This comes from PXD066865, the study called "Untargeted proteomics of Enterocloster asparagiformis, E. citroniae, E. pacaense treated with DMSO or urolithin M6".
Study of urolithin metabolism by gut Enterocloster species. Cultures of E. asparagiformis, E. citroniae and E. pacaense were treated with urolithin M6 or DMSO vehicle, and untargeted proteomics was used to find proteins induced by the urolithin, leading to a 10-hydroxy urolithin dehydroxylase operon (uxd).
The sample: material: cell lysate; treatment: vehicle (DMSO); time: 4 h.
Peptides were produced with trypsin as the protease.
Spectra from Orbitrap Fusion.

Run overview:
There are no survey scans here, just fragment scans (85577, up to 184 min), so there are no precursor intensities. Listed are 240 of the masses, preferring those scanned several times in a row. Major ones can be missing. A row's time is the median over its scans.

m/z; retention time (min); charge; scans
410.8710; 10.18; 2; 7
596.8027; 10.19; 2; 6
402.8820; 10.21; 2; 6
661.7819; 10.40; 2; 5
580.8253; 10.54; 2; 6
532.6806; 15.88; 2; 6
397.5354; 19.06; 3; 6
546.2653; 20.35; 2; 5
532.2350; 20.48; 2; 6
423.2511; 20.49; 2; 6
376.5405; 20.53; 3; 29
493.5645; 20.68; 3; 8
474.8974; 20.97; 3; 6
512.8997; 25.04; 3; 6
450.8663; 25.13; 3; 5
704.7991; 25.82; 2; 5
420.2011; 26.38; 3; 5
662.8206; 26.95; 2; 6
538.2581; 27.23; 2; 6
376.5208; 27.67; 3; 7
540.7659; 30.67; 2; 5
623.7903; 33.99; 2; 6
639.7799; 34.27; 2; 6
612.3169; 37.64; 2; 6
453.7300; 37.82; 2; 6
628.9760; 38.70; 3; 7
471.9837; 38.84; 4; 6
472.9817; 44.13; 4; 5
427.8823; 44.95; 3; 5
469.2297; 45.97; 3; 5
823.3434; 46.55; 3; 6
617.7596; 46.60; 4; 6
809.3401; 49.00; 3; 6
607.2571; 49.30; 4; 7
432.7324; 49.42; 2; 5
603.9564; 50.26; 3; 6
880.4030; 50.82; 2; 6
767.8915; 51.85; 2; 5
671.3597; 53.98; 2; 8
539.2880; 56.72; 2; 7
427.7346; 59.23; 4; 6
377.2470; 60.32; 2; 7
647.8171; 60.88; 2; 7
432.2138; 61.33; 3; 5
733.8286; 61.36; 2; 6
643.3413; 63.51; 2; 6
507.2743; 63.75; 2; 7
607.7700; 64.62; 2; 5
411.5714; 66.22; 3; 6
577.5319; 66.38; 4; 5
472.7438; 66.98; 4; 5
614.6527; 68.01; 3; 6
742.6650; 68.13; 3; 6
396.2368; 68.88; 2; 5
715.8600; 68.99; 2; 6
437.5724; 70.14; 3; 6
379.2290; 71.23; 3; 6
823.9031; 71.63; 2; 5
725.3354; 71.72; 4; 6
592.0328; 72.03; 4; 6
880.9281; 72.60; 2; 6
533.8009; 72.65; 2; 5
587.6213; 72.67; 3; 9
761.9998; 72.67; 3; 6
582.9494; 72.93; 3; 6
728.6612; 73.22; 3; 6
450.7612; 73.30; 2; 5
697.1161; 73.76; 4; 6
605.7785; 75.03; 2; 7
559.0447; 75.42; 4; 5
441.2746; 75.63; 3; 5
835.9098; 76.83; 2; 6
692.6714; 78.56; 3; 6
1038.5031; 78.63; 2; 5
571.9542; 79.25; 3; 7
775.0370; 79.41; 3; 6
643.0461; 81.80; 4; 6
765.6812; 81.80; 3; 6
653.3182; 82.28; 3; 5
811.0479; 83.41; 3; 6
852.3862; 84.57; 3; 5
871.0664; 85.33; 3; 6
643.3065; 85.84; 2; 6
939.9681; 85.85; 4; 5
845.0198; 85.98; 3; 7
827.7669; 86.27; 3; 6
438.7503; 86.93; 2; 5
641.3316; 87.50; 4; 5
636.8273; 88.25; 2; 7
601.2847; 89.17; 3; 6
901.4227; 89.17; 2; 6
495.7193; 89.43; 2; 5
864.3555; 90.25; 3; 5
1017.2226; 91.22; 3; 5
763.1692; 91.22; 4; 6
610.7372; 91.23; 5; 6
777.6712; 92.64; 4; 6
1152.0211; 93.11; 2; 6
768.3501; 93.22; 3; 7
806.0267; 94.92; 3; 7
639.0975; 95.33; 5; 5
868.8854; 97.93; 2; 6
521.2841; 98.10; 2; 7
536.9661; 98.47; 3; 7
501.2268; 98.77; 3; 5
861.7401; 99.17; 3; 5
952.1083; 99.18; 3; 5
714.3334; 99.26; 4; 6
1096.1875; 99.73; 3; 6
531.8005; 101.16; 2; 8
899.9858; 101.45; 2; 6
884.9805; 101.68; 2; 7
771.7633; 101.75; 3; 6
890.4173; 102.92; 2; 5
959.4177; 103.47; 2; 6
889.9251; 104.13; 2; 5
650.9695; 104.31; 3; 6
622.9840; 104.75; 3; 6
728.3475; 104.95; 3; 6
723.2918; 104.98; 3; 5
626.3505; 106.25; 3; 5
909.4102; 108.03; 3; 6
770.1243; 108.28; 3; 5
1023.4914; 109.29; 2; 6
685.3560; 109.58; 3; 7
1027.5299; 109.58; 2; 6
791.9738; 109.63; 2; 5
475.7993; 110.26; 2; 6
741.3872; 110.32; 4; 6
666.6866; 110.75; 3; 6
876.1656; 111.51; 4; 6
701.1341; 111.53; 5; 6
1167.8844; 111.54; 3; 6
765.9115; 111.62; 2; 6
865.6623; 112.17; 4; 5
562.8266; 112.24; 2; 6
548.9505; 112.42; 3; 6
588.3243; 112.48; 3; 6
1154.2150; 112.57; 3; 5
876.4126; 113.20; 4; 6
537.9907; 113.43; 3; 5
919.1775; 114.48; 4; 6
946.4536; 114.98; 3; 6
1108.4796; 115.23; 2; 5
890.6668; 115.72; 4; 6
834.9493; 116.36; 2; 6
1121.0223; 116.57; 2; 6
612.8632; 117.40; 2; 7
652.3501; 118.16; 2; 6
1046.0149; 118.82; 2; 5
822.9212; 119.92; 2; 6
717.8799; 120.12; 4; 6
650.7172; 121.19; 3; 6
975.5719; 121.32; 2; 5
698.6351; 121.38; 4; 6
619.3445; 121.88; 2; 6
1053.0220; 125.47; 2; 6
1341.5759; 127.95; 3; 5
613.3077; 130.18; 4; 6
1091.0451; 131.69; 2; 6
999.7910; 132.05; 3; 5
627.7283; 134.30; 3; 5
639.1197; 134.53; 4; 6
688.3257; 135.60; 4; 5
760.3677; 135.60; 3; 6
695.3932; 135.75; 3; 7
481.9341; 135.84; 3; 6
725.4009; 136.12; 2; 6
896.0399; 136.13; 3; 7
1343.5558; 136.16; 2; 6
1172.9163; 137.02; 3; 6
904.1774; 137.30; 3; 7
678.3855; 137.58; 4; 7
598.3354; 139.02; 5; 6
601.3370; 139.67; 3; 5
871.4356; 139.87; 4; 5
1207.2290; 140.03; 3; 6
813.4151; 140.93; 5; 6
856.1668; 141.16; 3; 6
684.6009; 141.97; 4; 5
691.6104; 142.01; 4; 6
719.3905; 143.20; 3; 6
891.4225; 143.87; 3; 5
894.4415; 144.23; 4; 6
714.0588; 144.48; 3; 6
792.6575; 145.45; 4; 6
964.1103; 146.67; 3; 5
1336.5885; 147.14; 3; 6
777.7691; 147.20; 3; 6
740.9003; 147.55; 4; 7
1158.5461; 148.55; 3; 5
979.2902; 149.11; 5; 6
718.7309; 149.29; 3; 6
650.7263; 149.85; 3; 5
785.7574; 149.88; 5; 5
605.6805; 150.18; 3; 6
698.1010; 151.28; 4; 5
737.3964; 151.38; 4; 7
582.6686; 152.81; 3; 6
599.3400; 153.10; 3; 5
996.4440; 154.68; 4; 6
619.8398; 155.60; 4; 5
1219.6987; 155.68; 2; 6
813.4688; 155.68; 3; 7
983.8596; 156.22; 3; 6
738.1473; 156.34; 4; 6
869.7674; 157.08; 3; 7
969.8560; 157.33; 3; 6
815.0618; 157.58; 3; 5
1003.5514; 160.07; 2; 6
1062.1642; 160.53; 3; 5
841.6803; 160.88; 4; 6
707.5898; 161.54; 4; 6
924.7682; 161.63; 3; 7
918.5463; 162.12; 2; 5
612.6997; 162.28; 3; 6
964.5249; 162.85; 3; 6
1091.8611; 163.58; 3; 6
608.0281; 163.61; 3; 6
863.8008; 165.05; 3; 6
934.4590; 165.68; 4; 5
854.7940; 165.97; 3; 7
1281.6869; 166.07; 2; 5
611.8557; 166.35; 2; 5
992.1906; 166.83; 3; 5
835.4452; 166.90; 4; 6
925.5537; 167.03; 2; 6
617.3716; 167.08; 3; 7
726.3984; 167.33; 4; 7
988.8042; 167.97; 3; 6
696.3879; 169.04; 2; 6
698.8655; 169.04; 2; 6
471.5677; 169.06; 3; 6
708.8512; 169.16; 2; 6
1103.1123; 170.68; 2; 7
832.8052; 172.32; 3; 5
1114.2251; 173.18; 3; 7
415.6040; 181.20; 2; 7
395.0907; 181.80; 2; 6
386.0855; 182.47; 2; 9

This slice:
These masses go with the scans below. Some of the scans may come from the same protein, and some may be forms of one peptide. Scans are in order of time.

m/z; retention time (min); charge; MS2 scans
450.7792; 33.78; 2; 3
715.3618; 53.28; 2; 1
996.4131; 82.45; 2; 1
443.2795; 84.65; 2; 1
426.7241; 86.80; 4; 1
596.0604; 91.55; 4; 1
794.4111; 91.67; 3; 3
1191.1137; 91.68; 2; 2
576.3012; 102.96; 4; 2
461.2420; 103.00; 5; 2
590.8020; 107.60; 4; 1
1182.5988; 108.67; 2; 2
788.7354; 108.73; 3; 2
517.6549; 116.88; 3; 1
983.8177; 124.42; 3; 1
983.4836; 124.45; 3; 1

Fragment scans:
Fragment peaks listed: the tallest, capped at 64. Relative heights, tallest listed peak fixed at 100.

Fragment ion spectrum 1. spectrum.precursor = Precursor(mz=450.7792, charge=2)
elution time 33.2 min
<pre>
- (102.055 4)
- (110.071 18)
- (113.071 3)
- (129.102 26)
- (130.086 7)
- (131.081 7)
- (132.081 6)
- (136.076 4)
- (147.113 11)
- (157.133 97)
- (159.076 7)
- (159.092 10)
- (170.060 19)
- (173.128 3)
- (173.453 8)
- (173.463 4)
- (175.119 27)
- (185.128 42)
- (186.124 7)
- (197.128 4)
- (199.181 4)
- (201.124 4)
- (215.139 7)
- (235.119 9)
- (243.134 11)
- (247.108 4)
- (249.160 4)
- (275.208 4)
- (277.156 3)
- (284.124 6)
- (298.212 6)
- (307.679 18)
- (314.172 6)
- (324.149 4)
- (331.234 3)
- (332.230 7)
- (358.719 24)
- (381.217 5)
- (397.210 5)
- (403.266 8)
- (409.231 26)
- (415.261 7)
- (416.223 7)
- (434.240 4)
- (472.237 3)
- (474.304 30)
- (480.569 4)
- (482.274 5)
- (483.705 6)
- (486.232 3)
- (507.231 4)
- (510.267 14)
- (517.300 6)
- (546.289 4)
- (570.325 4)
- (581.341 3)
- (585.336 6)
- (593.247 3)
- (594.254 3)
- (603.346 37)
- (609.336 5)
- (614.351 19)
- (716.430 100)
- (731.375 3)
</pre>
Sequences that fit: {"AILEAAGKK": "99%"}
From: UDP-N-acetylmuramyl-tripeptide synthetase (murE, C0D991, [Clostridium] asparagiforme)
Annotation: 102.06 imm. E, 129.10 y1-H2O, 130.09 y1-NH3, 147.11 y1, 157.13 a2, 185.13 b2, 186.12 internal-GK, 215.14 internal-LE-CO, 243.13 internal-LE, 275.21 y2, 298.21 b3, 314.17 internal-LEA, 332.23 y3, 358.72 y7++, 403.27 y4, 415.26 y8++, 474.30 y5, 585.34 y6-H2O, 603.35 y6, 716.43 y7
Probable co-eluting peptide: GTPHNSAAPGEIAK (3+), giving 159.08 b2, 331.23 y3, 507.23 b5, 517.30 y5, 614.35 y6

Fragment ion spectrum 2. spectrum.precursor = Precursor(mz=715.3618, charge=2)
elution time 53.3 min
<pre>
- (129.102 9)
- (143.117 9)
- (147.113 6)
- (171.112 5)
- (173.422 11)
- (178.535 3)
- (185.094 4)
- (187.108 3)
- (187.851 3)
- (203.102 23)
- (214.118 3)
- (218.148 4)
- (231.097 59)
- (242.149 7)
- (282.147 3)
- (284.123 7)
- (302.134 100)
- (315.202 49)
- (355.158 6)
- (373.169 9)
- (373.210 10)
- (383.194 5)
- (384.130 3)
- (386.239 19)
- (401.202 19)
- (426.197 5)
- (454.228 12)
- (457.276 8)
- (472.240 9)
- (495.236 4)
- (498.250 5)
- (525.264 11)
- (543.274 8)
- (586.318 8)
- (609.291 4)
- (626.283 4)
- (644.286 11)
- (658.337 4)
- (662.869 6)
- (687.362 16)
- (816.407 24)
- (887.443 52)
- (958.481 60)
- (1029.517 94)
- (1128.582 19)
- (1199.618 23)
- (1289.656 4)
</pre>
Sequences that fit: {"TEAVAAAETEAAPAK": "99%"}
From: Uncharacterized protein (GPL26_02245, A0AA41FB71, Enterocloster citroniae)
Annotation: 129.10 y1-H2O, 143.12 internal-AV-CO, 147.11 y1, 171.11 internal-AV, 203.10 a2, 214.12 internal-AAA, 218.15 y2, 231.10 b2, 242.15 internal-AVA, 284.12 b3-H2O, 302.13 b3, 315.20 y3, 373.17 internal-AAET, 373.21 a4, 383.19 b4-H2O, 386.24 y4, 401.20 b4, 454.23 b5-H2O, 457.28 y5, 472.24 b5, 525.26 b6-H2O, 543.27 b6, 586.32 y6, 687.36 y7, 816.41 y8, 887.44 y9, 958.48 y10, 1029.52 y11, 1128.58 y12, 1199.62 y13

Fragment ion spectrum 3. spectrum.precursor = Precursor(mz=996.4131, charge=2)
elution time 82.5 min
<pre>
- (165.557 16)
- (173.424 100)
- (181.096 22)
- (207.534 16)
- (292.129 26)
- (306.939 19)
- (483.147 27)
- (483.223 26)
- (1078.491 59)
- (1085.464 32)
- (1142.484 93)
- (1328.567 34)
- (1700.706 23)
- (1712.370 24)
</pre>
Sequences that fit: {"YQGGEEWGGTFEM(+15.99)NSQR": "90%"}
From: Diadenosine tetraphosphate (Ap4A) HIT family hydrolase (ABID13_005276, A0ABV2G671, Enterocloster citroniae)
Annotation: 292.13 b2, 1078.49 y10-CH4SO, 1085.46 y9, 1142.48 y10, 1328.57 y11, 1700.71 y15

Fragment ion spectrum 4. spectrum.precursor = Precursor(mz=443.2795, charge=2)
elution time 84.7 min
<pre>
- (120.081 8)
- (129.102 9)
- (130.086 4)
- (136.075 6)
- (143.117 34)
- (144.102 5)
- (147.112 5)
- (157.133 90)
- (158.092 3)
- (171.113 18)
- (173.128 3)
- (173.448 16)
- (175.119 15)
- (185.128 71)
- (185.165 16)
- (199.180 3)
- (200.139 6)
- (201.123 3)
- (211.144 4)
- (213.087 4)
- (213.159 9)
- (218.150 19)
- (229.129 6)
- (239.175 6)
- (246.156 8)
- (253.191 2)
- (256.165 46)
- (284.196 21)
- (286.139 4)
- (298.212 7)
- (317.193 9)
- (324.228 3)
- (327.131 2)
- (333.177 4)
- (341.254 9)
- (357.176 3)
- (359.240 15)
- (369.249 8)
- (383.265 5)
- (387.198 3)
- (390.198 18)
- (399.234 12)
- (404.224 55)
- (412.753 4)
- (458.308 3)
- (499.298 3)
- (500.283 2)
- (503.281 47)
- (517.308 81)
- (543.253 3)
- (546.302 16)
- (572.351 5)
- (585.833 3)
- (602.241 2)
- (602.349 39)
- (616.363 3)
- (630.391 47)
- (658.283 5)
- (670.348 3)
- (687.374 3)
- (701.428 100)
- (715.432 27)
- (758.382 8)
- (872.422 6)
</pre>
Sequences that fit: {"ALALLSAAR": "99%"}
From: UDP-N-acetylmuramyl-tripeptide synthetase (murE, C0D991, [Clostridium] asparagiforme)
Annotation: 157.13 a2, 158.09 y1-NH3, 173.13 internal-LS-CO, 175.12 y1, 185.13 b2, 201.12 internal-LS, 229.13 y2-NH3, 246.16 y2, 256.17 b3, 298.21 internal-LAL, 317.19 y3, 341.25 a4, 369.25 b4, 387.20 y4-NH3, 404.22 y4, 499.30 y5-H2O, 500.28 y5-NH3, 517.31 y5, 630.39 y6, 701.43 y7
Probable co-eluting peptide: GLLVIGDAK (2+), giving 147.11 y1, 171.11 b2, 218.15 y2, 284.20 b3, 333.18 y3, 383.27 b4, 390.20 y4, 503.28 y5, 602.35 y6, 715.43 y7

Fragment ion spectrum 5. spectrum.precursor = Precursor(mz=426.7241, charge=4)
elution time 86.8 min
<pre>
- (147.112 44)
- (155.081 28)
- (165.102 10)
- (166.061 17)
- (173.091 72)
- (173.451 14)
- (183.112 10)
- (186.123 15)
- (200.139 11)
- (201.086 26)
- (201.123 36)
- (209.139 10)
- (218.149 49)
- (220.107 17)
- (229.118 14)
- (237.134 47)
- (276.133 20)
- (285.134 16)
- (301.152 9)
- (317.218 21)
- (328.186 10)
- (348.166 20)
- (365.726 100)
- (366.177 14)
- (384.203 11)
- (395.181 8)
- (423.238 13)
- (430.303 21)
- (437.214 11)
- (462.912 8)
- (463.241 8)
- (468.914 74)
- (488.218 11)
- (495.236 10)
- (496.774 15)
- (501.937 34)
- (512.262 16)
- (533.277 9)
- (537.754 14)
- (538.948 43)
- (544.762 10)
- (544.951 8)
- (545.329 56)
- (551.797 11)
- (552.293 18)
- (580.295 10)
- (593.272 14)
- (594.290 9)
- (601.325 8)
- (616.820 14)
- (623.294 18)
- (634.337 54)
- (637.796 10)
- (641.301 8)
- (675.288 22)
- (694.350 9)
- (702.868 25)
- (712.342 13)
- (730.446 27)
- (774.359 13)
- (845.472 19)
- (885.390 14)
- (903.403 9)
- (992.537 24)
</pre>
Sequences that fit: {"AEVHFQFDGKDLVAK": "99%"}
From: Uncharacterized protein (GPL26_02245, A0AA41FB71, Enterocloster citroniae)
Annotation: 147.11 y1, 173.09 a2, 186.12 internal-GK, 200.14 y2-H2O, 201.09 b2, 201.12 y2-NH3, 209.14 internal-VH-CO, 218.15 y2, 229.12 internal-EV, 237.13 internal-VH, 276.13 internal-FQ, 285.13 internal-HF, 301.15 internal-DGK, 317.22 y3, 328.19 internal-DLV, 348.17 internal-EVH-H2O, 365.73 y7++, 366.18 internal-EVH, 384.20 internal-VHF, 423.24 y8++, 430.30 y4, 437.21 b4, 468.91 y12+++, 496.77 y9++, 501.94 y13+++, 512.26 internal-VHFQ, 544.95 y14+++, 545.33 y5, 551.80 y10-H2O++, 552.29 y10-NH3++, 634.34 y11++, 637.80 b11++, 694.35 y12-NH3++, 702.87 y12++, 712.34 b6, 730.45 y7, 845.47 y8, 992.54 y9

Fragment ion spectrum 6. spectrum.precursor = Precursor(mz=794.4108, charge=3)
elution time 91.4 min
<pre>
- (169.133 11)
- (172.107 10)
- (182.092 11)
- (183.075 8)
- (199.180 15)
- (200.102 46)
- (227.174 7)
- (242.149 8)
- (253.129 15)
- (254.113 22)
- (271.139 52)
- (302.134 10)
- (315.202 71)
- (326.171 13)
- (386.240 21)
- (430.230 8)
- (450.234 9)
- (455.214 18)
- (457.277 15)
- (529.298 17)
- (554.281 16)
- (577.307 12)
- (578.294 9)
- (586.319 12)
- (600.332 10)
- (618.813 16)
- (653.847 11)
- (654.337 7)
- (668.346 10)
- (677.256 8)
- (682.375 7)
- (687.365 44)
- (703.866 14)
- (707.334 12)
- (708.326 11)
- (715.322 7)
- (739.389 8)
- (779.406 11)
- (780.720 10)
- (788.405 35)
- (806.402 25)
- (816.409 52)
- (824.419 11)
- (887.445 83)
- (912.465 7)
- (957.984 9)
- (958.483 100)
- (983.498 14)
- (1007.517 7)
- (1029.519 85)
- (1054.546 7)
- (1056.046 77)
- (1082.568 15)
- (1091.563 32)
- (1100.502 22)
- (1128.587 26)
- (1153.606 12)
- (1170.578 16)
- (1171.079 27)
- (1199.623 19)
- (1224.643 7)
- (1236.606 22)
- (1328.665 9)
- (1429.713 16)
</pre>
Compared with scan 2, the neutral mass is about 951.50 Da heavier. Shared peaks include that scan's y6, y7, y8, y9, y10, y11, y12 and y13.
Sequences that fit: {"QAAPVEEVKTEAVAAAETEAAPAK": "99%"}
From: Uncharacterized protein (GPL26_02245, A0AA41FB71, Enterocloster citroniae)
Annotation: 172.11 a2, 182.09 b2-H2O, 183.08 b2-NH3, 200.10 b2, 242.15 internal-AVA, 253.13 b3-H2O, 254.11 b3-NH3, 271.14 b3, 302.13 internal-TEA, 315.20 y3, 326.17 internal-PVE, 386.24 y4, 430.23 internal-KTEA, 450.23 b5-NH3, 455.21 internal-PVEE, 457.28 y5, 554.28 internal-PVEEV, 578.29 b6-H2O, 586.32 y6, 618.81 b12-NH3++, 668.35 b13-NH3++, 682.38 internal-PVEEVK, 687.37 y7, 703.87 b14-NH3++, 707.33 b7-H2O, 779.41 y16++, 788.41 precursor-H2O+++, 806.40 b8-H2O, 816.41 y8, 824.42 b8, 887.45 y9, 957.98 y19++, 958.48 y10, 1007.52 y20++, 1029.52 y11, 1056.05 y21++, 1091.56 y22++, 1128.59 y12, 1199.62 y13, 1236.61 b12-NH3, 1328.67 y14, 1429.71 y15

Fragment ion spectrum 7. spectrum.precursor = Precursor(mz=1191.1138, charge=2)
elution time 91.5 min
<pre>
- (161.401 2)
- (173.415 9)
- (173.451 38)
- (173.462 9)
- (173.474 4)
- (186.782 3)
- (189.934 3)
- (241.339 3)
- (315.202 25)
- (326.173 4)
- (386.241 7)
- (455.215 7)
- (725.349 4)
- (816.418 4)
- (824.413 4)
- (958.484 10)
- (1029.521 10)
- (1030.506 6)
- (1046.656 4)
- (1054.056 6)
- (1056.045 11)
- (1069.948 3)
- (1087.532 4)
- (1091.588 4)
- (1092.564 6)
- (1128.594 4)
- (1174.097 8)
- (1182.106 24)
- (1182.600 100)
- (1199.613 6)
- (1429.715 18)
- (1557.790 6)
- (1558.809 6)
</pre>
Same neutral mass as scan 6, in a different charge state and at about the same time. Recurring here: that scan's y4, y8, y10, y11, y12, y13, y15 and y21++.
Sequences that fit: {"QAAPVEEVKTEAVAAAETEAAPAK": "90%"}
From: Uncharacterized protein (GPL26_02245, A0AA41FB71, Enterocloster citroniae)
Annotation: 315.20 y3, 326.17 internal-PVE, 386.24 y4, 455.22 internal-PVEE, 725.35 b7, 816.42 y8, 824.41 b8, 958.48 y10, 1029.52 y11, 1056.05 y21++, 1128.59 y12, 1182.11 precursor-H2O++, 1182.60 b11, 1199.61 y13, 1429.72 y15

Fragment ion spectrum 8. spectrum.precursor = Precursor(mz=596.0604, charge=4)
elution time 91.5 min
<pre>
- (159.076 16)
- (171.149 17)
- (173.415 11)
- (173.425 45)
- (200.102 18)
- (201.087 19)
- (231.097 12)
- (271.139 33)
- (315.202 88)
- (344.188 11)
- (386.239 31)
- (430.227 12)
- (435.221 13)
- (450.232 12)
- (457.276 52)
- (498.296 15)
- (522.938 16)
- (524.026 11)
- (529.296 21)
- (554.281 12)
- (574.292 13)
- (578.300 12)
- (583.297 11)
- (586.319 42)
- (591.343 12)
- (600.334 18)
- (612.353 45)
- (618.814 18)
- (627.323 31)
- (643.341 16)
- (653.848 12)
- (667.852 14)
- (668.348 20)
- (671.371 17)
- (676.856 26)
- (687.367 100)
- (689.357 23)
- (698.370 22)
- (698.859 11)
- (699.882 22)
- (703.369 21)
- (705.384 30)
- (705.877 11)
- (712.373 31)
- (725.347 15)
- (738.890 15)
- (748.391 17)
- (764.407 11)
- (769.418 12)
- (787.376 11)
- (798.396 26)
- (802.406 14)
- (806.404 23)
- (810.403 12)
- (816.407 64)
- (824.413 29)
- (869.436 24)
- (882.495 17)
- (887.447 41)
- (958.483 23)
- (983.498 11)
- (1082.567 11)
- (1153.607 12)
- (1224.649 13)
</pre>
Same neutral mass as scan 7, in a different charge state and at about the same time. Recurring here: that scan's b7, b8, y3, y4, y8 and y10.
Sequences that fit: {"QAAPVEEVKTEAVAAAETEAAPAK": "99%"}
From: Uncharacterized protein (GPL26_02245, A0AA41FB71, Enterocloster citroniae)
Annotation: 200.10 b2, 201.09 internal-EA, 231.10 internal-TE, 271.14 b3, 315.20 y3, 344.19 y7++, 386.24 y4, 430.23 internal-KTEA, 435.22 y9-H2O++, 450.23 b5-NH3, 457.28 y5, 554.28 internal-PVEEV, 586.32 y6, 618.81 b12-NH3++, 627.32 b12++, 667.85 b13-H2O++, 668.35 b13-NH3++, 676.86 b13++, 687.37 y7, 703.37 b14-H2O++, 712.37 b14++, 725.35 b7, 738.89 b15-H2O++, 798.40 y8-H2O, 806.40 b8-H2O, 816.41 y8, 824.41 b8, 869.44 y9-H2O, 887.45 y9, 958.48 y10, 1082.57 y22-H2O++

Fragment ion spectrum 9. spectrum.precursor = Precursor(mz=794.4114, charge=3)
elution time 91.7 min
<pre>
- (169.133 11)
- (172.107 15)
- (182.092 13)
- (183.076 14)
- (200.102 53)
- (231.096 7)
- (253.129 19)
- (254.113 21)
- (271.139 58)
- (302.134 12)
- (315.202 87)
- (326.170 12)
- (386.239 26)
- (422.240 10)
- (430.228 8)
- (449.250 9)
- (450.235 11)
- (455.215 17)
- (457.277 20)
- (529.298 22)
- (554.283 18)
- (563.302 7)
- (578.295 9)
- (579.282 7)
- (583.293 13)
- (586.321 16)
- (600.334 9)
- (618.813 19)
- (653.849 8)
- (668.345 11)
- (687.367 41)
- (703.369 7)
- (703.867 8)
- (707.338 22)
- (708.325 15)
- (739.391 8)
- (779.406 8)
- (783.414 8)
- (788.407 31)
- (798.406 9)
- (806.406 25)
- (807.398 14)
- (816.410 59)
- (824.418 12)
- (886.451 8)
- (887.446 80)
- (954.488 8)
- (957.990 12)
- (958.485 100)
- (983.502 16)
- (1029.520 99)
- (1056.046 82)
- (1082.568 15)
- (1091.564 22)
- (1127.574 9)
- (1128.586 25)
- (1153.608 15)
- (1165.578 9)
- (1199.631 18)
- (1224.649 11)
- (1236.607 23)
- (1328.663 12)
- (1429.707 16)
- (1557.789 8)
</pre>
Same neutral mass as scan 8, in a different charge state and at about the same time. Recurring here: that scan's y3, y4, y5, y6, y7, y8, y9 and y10.
Sequences that fit: {"QAAPVEEVKTEAVAAAETEAAPAK": "99%"}
From: Uncharacterized protein (GPL26_02245, A0AA41FB71, Enterocloster citroniae)
Annotation: 172.11 a2, 182.09 b2-H2O, 183.08 b2-NH3, 200.10 b2, 231.10 internal-TE, 253.13 b3-H2O, 254.11 b3-NH3, 271.14 b3, 302.13 internal-TEA, 315.20 y3, 326.17 internal-PVE, 386.24 y4, 430.23 internal-KTEA, 449.25 b5-H2O, 450.24 b5-NH3, 455.22 internal-PVEE, 457.28 y5, 554.28 internal-PVEEV, 578.30 b6-H2O, 579.28 b6-NH3, 583.29 b11-NH3++, 586.32 y6, 618.81 b12-NH3++, 668.35 b13-NH3++, 687.37 y7, 703.37 b14-H2O++, 703.87 b14-NH3++, 707.34 b7-H2O, 708.33 b7-NH3, 779.41 y16++, 783.41 b16++, 788.41 precursor-H2O+++, 798.41 y8-H2O, 806.41 b8-H2O, 816.41 y8, 824.42 b8, 887.45 y9, 957.99 y19++, 958.49 y10, 1029.52 y11, 1056.05 y21++, 1082.57 y22-H2O++, 1091.56 y22++, 1128.59 y12, 1165.58 b11-NH3, 1199.63 y13, 1236.61 b12-NH3, 1328.66 y14, 1429.71 y15

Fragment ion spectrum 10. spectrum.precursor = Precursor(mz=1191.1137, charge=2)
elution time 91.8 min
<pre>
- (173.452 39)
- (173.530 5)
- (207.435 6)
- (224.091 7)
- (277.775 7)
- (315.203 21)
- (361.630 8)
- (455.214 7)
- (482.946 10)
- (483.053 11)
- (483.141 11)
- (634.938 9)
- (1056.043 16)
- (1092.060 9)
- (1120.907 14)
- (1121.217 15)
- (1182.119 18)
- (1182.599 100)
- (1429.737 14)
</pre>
The same precursor as scan 7 and at about the same time. Recurring here: scan 7's b11, y3, y15 and y21++.
Sequences that fit: {"QAAPVEEVKTEAVAAAETEAAPAK": "60%"}
From: Uncharacterized protein (GPL26_02245, A0AA41FB71, Enterocloster citroniae), if the peptide is right
Annotation: 315.20 y3, 455.21 internal-PVEE, 1056.04 y21++, 1182.12 precursor-H2O++, 1182.60 b11, 1429.74 y15

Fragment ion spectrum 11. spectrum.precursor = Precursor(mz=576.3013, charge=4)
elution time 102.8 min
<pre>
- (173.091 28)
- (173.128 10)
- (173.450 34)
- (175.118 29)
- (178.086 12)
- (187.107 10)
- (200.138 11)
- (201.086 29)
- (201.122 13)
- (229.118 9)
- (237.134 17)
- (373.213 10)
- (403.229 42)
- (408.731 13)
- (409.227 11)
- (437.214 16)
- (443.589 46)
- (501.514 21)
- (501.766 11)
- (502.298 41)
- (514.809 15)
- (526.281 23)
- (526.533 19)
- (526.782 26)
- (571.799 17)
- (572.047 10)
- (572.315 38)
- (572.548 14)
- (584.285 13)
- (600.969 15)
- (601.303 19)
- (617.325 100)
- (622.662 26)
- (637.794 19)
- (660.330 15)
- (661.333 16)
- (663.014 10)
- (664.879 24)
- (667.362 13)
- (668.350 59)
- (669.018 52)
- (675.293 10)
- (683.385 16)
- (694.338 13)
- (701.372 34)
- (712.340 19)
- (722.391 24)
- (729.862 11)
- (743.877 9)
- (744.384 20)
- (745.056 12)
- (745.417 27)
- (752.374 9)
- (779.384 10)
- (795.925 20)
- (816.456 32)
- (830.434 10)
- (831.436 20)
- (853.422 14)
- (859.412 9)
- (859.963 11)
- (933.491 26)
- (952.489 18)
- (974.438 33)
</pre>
Relative to scan 5, the neutral mass is about 598.31 Da heavier. Shared peaks include scan 5's b2, b4, b6 and b11++. Shifted by that mass, divided by the ion's charge: that scan's y1 to 745.42 (y6 here), y2 to 816.46 (y7 here), y7++ to 664.88 (y12++ here), y8++ to 722.39 (y13++ here), y9++ to 795.93 (y14++ here).
Sequences that fit: {"AEVHFQFDGKDLVAKDVLDR": "99%"}
From: Uncharacterized protein (GPL26_02245, A0AA41FB71, Enterocloster citroniae)
Annotation: 173.09 a2, 175.12 y1, 200.14 internal-AK, 201.09 b2, 201.12 internal-EV-CO, 229.12 internal-EV, 237.13 internal-VH, 373.21 y6++, 403.23 y3, 408.73 y7++, 437.21 b4, 443.59 y12+++, 501.51 y17++++, 501.77 y17++++ isotope, 502.30 y4, 514.81 y9++, 526.28 y18++++, 526.53 y18++++ isotope, 526.78 y18++++ 2nd isotope, 571.80 precursor-H2O++++, 572.05 precursor-NH3++++, 572.32 y10++, 584.29 b5, 600.97 b16+++, 601.30 b16+++ isotope, 617.33 y5, 622.66 y16+++, 637.79 b11++, 664.88 y12++, 668.35 y17+++, 694.34 b12++, 701.37 y18+++, 712.34 b6, 722.39 y13++, 743.88 b13++, 744.38 y19+++, 745.42 y6, 779.38 b14++, 795.93 y14++, 816.46 y7, 859.41 b7, 859.96 y15++, 933.49 y16++, 974.44 b8

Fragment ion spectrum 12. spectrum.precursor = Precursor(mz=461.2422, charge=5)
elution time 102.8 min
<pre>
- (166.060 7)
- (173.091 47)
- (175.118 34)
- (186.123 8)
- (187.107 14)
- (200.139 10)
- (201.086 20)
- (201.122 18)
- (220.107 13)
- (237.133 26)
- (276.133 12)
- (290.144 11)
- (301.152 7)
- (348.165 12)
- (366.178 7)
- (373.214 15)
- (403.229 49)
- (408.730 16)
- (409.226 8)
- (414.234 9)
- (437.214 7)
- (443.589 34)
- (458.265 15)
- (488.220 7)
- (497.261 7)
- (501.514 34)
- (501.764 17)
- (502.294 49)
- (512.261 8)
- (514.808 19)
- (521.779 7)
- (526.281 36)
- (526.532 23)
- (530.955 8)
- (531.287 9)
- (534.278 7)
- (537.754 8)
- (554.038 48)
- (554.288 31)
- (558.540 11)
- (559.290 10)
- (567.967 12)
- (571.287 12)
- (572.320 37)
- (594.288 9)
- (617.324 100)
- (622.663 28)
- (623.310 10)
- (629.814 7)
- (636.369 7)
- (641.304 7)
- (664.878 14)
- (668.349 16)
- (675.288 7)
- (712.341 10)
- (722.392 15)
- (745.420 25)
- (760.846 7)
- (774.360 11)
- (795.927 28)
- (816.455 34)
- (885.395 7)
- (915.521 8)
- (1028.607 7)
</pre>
Same neutral mass as scan 11, at another charge and at about the same time. Shared peaks include scan 11's y9++, y10++, y12++, y12+++, y13++, y14++, y16+++ and y17+++.
Sequences that fit: {"AEVHFQFDGKDLVAKDVLDR": "99%"}
From: Uncharacterized protein (GPL26_02245, A0AA41FB71, Enterocloster citroniae)
Annotation: 173.09 a2, 175.12 y1, 186.12 internal-GK, 200.14 internal-AK, 201.09 b2, 237.13 internal-VH, 276.13 internal-FQ, 290.14 y2, 301.15 internal-DGK, 348.17 internal-EVH-H2O, 366.18 internal-EVH, 373.21 y6++, 403.23 y3, 408.73 y7++, 414.23 internal-GKDL, 437.21 b4, 443.59 y12+++, 458.27 y8++, 502.29 y4, 512.26 internal-VHFQ, 514.81 y9++, 530.96 y14+++, 531.29 y14+++ isotope, 572.32 y10++, 617.32 y5, 622.66 y16+++, 636.37 y11++, 664.88 y12++, 668.35 y17+++, 712.34 b6, 722.39 y13++, 745.42 y6, 795.93 y14++, 816.46 y7, 915.52 y8, 1028.61 y9

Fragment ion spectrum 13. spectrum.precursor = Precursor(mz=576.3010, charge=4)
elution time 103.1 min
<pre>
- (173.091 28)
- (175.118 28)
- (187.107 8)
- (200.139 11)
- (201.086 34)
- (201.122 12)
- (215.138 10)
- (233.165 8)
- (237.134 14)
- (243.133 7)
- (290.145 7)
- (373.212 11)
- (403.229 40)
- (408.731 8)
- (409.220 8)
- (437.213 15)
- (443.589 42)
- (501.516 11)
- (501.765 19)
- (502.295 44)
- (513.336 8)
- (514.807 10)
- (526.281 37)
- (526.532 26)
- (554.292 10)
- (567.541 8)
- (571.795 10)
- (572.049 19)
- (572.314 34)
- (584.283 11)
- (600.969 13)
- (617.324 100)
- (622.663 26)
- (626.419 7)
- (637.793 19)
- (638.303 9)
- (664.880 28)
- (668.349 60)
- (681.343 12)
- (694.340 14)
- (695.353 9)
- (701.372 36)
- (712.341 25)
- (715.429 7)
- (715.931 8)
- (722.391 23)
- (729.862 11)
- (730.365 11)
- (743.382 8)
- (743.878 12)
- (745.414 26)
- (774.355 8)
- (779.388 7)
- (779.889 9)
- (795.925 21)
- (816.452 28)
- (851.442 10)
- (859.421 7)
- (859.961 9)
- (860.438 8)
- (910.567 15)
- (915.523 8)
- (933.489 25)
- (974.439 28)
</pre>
Same neutral mass as scan 12, at another charge and at about the same time. The peaks in common include that scan's y9++, y10++, y12++, y12+++, y13++, y14++, y16+++ and y17+++.
Sequences that fit: {"AEVHFQFDGKDLVAKDVLDR": "99%"}
From: Uncharacterized protein (GPL26_02245, A0AA41FB71, Enterocloster citroniae)
Annotation: 173.09 a2, 175.12 y1, 200.14 internal-AK, 201.09 b2, 237.13 internal-VH, 290.15 y2, 373.21 y6++, 403.23 y3, 408.73 y7++, 409.22 a4, 437.21 b4, 443.59 y12+++, 501.52 y17++++, 501.77 y17++++ isotope, 502.30 y4, 514.81 y9++, 526.28 y18++++, 526.53 y18++++ isotope, 571.80 precursor-H2O++++, 572.05 precursor-NH3++++, 572.31 y10++, 584.28 b5, 600.97 b16+++, 617.32 y5, 622.66 y16+++, 637.79 b11++, 664.88 y12++, 668.35 y17+++, 694.34 b12++, 701.37 y18+++, 712.34 b6, 722.39 y13++, 743.88 b13++, 745.41 y6, 779.39 b14++, 779.89 b14++ isotope, 795.93 y14++, 816.45 y7, 851.44 y15-NH3++, 859.96 y15++, 915.52 y8, 933.49 y16++, 974.44 b8

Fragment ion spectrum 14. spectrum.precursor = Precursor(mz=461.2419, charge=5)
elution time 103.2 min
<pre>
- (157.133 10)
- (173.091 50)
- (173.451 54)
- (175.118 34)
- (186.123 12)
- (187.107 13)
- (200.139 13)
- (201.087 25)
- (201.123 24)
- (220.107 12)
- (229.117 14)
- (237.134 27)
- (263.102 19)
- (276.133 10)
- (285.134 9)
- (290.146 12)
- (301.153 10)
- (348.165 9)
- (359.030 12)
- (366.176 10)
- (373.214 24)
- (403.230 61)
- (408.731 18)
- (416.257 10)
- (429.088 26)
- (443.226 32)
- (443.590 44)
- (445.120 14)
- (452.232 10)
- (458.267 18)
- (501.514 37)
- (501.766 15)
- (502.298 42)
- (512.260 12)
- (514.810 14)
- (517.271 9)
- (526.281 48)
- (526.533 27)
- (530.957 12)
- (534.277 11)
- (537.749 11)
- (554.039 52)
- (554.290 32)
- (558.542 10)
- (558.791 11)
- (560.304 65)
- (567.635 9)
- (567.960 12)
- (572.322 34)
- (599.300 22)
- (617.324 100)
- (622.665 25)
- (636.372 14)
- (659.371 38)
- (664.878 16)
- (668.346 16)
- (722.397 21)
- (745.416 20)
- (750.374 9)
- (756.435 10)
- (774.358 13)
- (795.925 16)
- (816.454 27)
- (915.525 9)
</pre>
The same precursor as scan 12 and at about the same time. Recurring here: that scan's y11++, y12++, y12+++, y13++, y14++, y14+++, y16+++ and y17+++.
Sequences that fit: {"AEVHFQFDGKDLVAKDVLDR": "99%"}
From: Uncharacterized protein (GPL26_02245, A0AA41FB71, Enterocloster citroniae)
Annotation: 173.09 a2, 175.12 y1, 186.12 internal-GK, 200.14 internal-AK, 201.09 b2, 201.12 internal-EV-CO, 229.12 internal-EV, 237.13 internal-VH, 263.10 internal-FD, 276.13 internal-FQ, 285.13 internal-HF, 290.15 y2, 301.15 internal-DGK, 348.17 b6-NH3++, 366.18 internal-EVH, 373.21 y6++, 403.23 y3, 408.73 y7++, 443.59 y12+++, 458.27 y8++, 502.30 y4, 512.26 internal-VHFQ, 514.81 y9++, 530.96 y14+++, 572.32 y10++, 617.32 y5, 622.67 y16+++, 636.37 y11++, 664.88 y12++, 668.35 y17+++, 722.40 y13++, 745.42 y6, 795.93 y14++, 816.45 y7, 915.53 y8

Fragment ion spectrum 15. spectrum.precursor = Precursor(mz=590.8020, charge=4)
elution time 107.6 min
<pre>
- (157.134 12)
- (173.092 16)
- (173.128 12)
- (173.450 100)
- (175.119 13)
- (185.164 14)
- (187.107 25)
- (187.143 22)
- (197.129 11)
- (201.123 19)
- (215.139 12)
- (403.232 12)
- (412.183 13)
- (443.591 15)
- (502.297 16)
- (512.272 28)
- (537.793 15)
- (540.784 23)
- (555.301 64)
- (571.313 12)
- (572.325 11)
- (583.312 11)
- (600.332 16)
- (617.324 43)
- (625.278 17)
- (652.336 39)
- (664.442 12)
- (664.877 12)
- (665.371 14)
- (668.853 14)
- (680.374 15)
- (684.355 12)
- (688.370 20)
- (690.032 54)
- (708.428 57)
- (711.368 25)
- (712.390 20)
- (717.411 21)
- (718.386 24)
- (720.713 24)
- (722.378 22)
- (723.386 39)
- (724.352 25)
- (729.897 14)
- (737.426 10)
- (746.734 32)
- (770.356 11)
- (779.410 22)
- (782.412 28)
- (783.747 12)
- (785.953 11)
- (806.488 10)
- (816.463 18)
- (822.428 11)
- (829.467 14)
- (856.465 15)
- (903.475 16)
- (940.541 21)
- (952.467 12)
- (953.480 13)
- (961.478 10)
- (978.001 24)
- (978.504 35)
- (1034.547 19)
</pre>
Sequences that fit: unidentified

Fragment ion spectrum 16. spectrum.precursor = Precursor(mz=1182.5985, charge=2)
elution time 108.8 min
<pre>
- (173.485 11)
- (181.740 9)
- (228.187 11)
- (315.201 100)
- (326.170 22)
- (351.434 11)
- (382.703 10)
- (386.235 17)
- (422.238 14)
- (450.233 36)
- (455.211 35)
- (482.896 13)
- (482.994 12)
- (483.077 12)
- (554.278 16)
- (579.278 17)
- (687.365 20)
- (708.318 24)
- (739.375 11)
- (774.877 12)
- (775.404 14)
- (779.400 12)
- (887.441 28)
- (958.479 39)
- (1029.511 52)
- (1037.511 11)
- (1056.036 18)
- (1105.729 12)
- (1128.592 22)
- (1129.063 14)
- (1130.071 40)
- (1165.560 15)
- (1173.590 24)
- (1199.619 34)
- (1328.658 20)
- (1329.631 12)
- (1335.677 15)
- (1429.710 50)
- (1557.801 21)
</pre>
Relative to scan 6, the neutral mass is about 17.03 Da lighter. Shared peaks include scan 6's y10, y11, y12, y13, y14, y15, y16++ and y21++.
Sequences that fit: {"(-17.03)-QAAPVEEVKTEAVAAAETEAAPAK": "99%"}
From: Uncharacterized protein (GPL26_02245, A0AA41FB71, Enterocloster citroniae)
Annotation: 315.20 y3, 326.17 internal-PVE, 386.24 y4, 422.24 a5, 450.23 b5, 455.21 internal-PVEE, 554.28 internal-PVEEV, 579.28 b6, 687.37 y7, 708.32 b7, 739.38 b15++, 779.40 y16++, 887.44 y9, 958.48 y10, 1029.51 y11, 1056.04 y21++, 1128.59 y12, 1165.56 b11, 1173.59 precursor-H2O++, 1199.62 y13, 1328.66 y14, 1335.68 b13, 1429.71 y15, 1557.80 y16

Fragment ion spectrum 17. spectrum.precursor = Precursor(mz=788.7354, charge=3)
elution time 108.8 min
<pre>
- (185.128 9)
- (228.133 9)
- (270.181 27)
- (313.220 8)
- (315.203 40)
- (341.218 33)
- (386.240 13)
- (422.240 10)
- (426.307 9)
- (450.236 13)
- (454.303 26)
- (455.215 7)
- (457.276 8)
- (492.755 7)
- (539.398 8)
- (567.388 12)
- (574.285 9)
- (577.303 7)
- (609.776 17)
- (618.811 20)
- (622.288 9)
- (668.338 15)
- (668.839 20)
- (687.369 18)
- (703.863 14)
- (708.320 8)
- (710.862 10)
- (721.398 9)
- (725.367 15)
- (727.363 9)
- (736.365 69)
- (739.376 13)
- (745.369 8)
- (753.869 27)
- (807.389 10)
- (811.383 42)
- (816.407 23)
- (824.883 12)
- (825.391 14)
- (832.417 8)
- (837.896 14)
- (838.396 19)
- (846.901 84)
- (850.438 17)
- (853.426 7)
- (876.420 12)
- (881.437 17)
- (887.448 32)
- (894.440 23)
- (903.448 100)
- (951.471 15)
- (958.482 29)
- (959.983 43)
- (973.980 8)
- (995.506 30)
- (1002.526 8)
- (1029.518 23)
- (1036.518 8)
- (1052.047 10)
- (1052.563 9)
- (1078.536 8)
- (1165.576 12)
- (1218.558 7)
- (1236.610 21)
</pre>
Same neutral mass as scan 16, at another charge and at about the same time. The peaks in common include scan 16's b11, b15++, y3, y4, y7, y9, y10 and y11.
Sequences that fit: {"(-17.03)-QAAPVEEVKTEAVAAAETEAAPAK": "99%"}
From: Uncharacterized protein (GPL26_02245, A0AA41FB71, Enterocloster citroniae)
Annotation: 315.20 y3, 386.24 y4, 422.24 a5, 450.24 b5, 455.22 internal-PVEE, 457.28 y5, 574.29 b11-H2O++, 618.81 b12++, 668.34 b13++, 668.84 b13++ isotope, 687.37 y7, 703.86 b14++, 708.32 b7, 739.38 b15++, 807.39 b8, 816.41 y8, 881.44 b18-NH3++, 887.45 y9, 958.48 y10, 1029.52 y11, 1165.58 b11, 1236.61 b12

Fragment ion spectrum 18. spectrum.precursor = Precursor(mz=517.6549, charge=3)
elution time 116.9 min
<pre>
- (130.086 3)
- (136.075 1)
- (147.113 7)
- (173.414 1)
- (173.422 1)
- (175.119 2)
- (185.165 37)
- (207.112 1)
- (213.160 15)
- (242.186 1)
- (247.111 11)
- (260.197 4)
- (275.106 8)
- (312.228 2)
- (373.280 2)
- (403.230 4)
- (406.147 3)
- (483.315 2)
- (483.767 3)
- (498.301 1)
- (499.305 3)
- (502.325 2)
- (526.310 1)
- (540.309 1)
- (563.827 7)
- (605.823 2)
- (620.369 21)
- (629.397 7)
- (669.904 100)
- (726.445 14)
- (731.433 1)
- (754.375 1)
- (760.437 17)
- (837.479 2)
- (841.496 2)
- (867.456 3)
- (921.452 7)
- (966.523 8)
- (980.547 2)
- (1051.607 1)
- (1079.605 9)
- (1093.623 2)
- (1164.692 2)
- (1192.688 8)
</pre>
Sequences that fit: {"VIVIERPLEELLK": "99%"}
From: UDP-N-acetylmuramyl-tripeptide synthetase (murE, C0D991, [Clostridium] asparagiforme)
Annotation: 130.09 y1-NH3, 147.11 y1, 185.17 a2, 213.16 b2, 242.19 y2-H2O, 260.20 y2, 312.23 b3, 373.28 y3, 498.30 internal-VIER, 499.31 y8++, 502.33 y4, 563.83 y9++, 620.37 y10++, 669.90 y11++, 726.45 y12++, 841.50 y7

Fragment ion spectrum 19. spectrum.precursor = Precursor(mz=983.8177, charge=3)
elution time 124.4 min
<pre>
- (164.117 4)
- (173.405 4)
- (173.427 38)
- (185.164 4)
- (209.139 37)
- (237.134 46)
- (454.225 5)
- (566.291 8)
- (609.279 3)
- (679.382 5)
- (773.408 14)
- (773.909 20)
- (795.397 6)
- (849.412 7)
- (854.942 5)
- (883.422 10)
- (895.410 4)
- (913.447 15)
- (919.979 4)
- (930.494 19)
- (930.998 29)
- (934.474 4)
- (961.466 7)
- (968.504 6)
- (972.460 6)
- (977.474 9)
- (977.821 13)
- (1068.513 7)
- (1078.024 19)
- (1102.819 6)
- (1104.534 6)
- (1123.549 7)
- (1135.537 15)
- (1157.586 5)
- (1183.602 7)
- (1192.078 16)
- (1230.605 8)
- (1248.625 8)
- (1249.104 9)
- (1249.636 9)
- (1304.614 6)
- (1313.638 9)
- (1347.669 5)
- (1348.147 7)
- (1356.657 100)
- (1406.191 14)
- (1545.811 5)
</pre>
Sequences that fit: {"HVSELIDLTDQERNDYFAEIAQVSR picked at isotope +1": "90%"}
From: Diadenosine tetraphosphate (Ap4A) HIT family hydrolase (ABID13_005276, A0ABV2G671, Enterocloster citroniae)
Annotation: 209.14 a2, 237.13 b2, 566.29 b5, 679.38 b6, 849.41 y14++, 883.42 b15++, 913.45 y15++, 977.47 precursor-H2O+++, 977.82 precursor-NH3+++, 1078.02 y18++, 1123.55 b10, 1135.54 y19++, 1183.60 y10, 1192.08 y20++, 1230.61 b21++, 1248.63 y21++, 1304.61 y22-NH3++, 1347.67 y23-H2O++, 1348.15 y23-NH3++, 1356.66 y23++, 1406.19 y24++

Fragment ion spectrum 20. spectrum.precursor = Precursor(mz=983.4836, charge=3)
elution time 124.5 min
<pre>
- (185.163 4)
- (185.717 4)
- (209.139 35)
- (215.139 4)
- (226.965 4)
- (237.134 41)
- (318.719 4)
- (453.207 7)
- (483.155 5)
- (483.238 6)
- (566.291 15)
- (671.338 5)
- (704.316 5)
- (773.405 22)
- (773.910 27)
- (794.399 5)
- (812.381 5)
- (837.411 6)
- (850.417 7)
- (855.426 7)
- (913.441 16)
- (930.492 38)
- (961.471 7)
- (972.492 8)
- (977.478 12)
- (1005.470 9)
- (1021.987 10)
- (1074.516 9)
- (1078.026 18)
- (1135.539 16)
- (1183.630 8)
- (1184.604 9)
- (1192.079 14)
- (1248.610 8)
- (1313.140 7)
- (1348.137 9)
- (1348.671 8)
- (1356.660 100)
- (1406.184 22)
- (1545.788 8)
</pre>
Sequences that fit: {"HVSELIDLTDQERNDYFAEIAQVSR": "90%"}
From: Diadenosine tetraphosphate (Ap4A) HIT family hydrolase (ABID13_005276, A0ABV2G671, Enterocloster citroniae)
Annotation: 209.14 a2, 215.14 internal-LT, 237.13 b2, 453.21 b4, 566.29 b5, 794.40 b7, 913.44 y15++, 977.48 precursor-H2O+++, 1078.03 y18++, 1135.54 y19++, 1183.63 y10, 1192.08 y20++, 1248.61 y21++, 1313.14 y22++, 1348.14 y23-NH3++, 1356.66 y23++, 1406.18 y24++

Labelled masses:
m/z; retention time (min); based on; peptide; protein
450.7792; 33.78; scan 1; AILEAAGKK; murE
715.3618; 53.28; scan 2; TEAVAAAETEAAPAK; Uncharacterized protein (A0AA41FB71)
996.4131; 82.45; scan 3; YQGGEEWGGTFEM(+15.99)NSQR; Diadenosine tetraphosphate (Ap4A) HIT family hydrolase (A0ABV2G671)
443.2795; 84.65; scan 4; ALALLSAAR; murE
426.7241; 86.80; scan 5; AEVHFQFDGKDLVAK; Uncharacterized protein (A0AA41FB71)
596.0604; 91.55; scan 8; QAAPVEEVKTEAVAAAETEAAPAK; Uncharacterized protein (A0AA41FB71)
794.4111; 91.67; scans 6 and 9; QAAPVEEVKTEAVAAAETEAAPAK; Uncharacterized protein (A0AA41FB71)
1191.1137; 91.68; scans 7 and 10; QAAPVEEVKTEAVAAAETEAAPAK; Uncharacterized protein (A0AA41FB71)
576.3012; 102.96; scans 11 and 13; AEVHFQFDGKDLVAKDVLDR; Uncharacterized protein (A0AA41FB71)
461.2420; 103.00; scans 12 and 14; AEVHFQFDGKDLVAKDVLDR; Uncharacterized protein (A0AA41FB71)
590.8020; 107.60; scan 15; unknown; -
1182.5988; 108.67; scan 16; (-17.03)-QAAPVEEVKTEAVAAAETEAAPAK; Uncharacterized protein (A0AA41FB71)
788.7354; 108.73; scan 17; (-17.03)-QAAPVEEVKTEAVAAAETEAAPAK; Uncharacterized protein (A0AA41FB71)
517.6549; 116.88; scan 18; VIVIERPLEELLK; murE
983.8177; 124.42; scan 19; HVSELIDLTDQERNDYFAEIAQVSR picked at isotope +1; Diadenosine tetraphosphate (Ap4A) HIT family hydrolase (A0ABV2G671)
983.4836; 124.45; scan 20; HVSELIDLTDQERNDYFAEIAQVSR; Diadenosine tetraphosphate (Ap4A) HIT family hydrolase (A0ABV2G671)

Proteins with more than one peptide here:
- Scans 1, 4 and 18: 3 peptides of UDP-N-acetylmuramyl-tripeptide synthetase (murE, C0D991, [Clostridium] asparagiforme). These scans cover residues 63-75, 92-100 and 128-136 of its 498 residues.
- Scans 2, 5, 6, 7, 8, 9, 11, 12, 13, 14, 16 and 17: 4 peptides of Uncharacterized protein (GPL26_02245, A0AA41FB71, Enterocloster citroniae). These scans cover residues 30-53 and 112-131 of its 175 residues. Scan 10 may belong here too.
- Scans 3, 19 and 20: 2 peptides of Diadenosine tetraphosphate (Ap4A) HIT family hydrolase (ABID13_005276, A0ABV2G671, Enterocloster citroniae). These scans cover residues 72-96 and 127-143 of its 165 residues.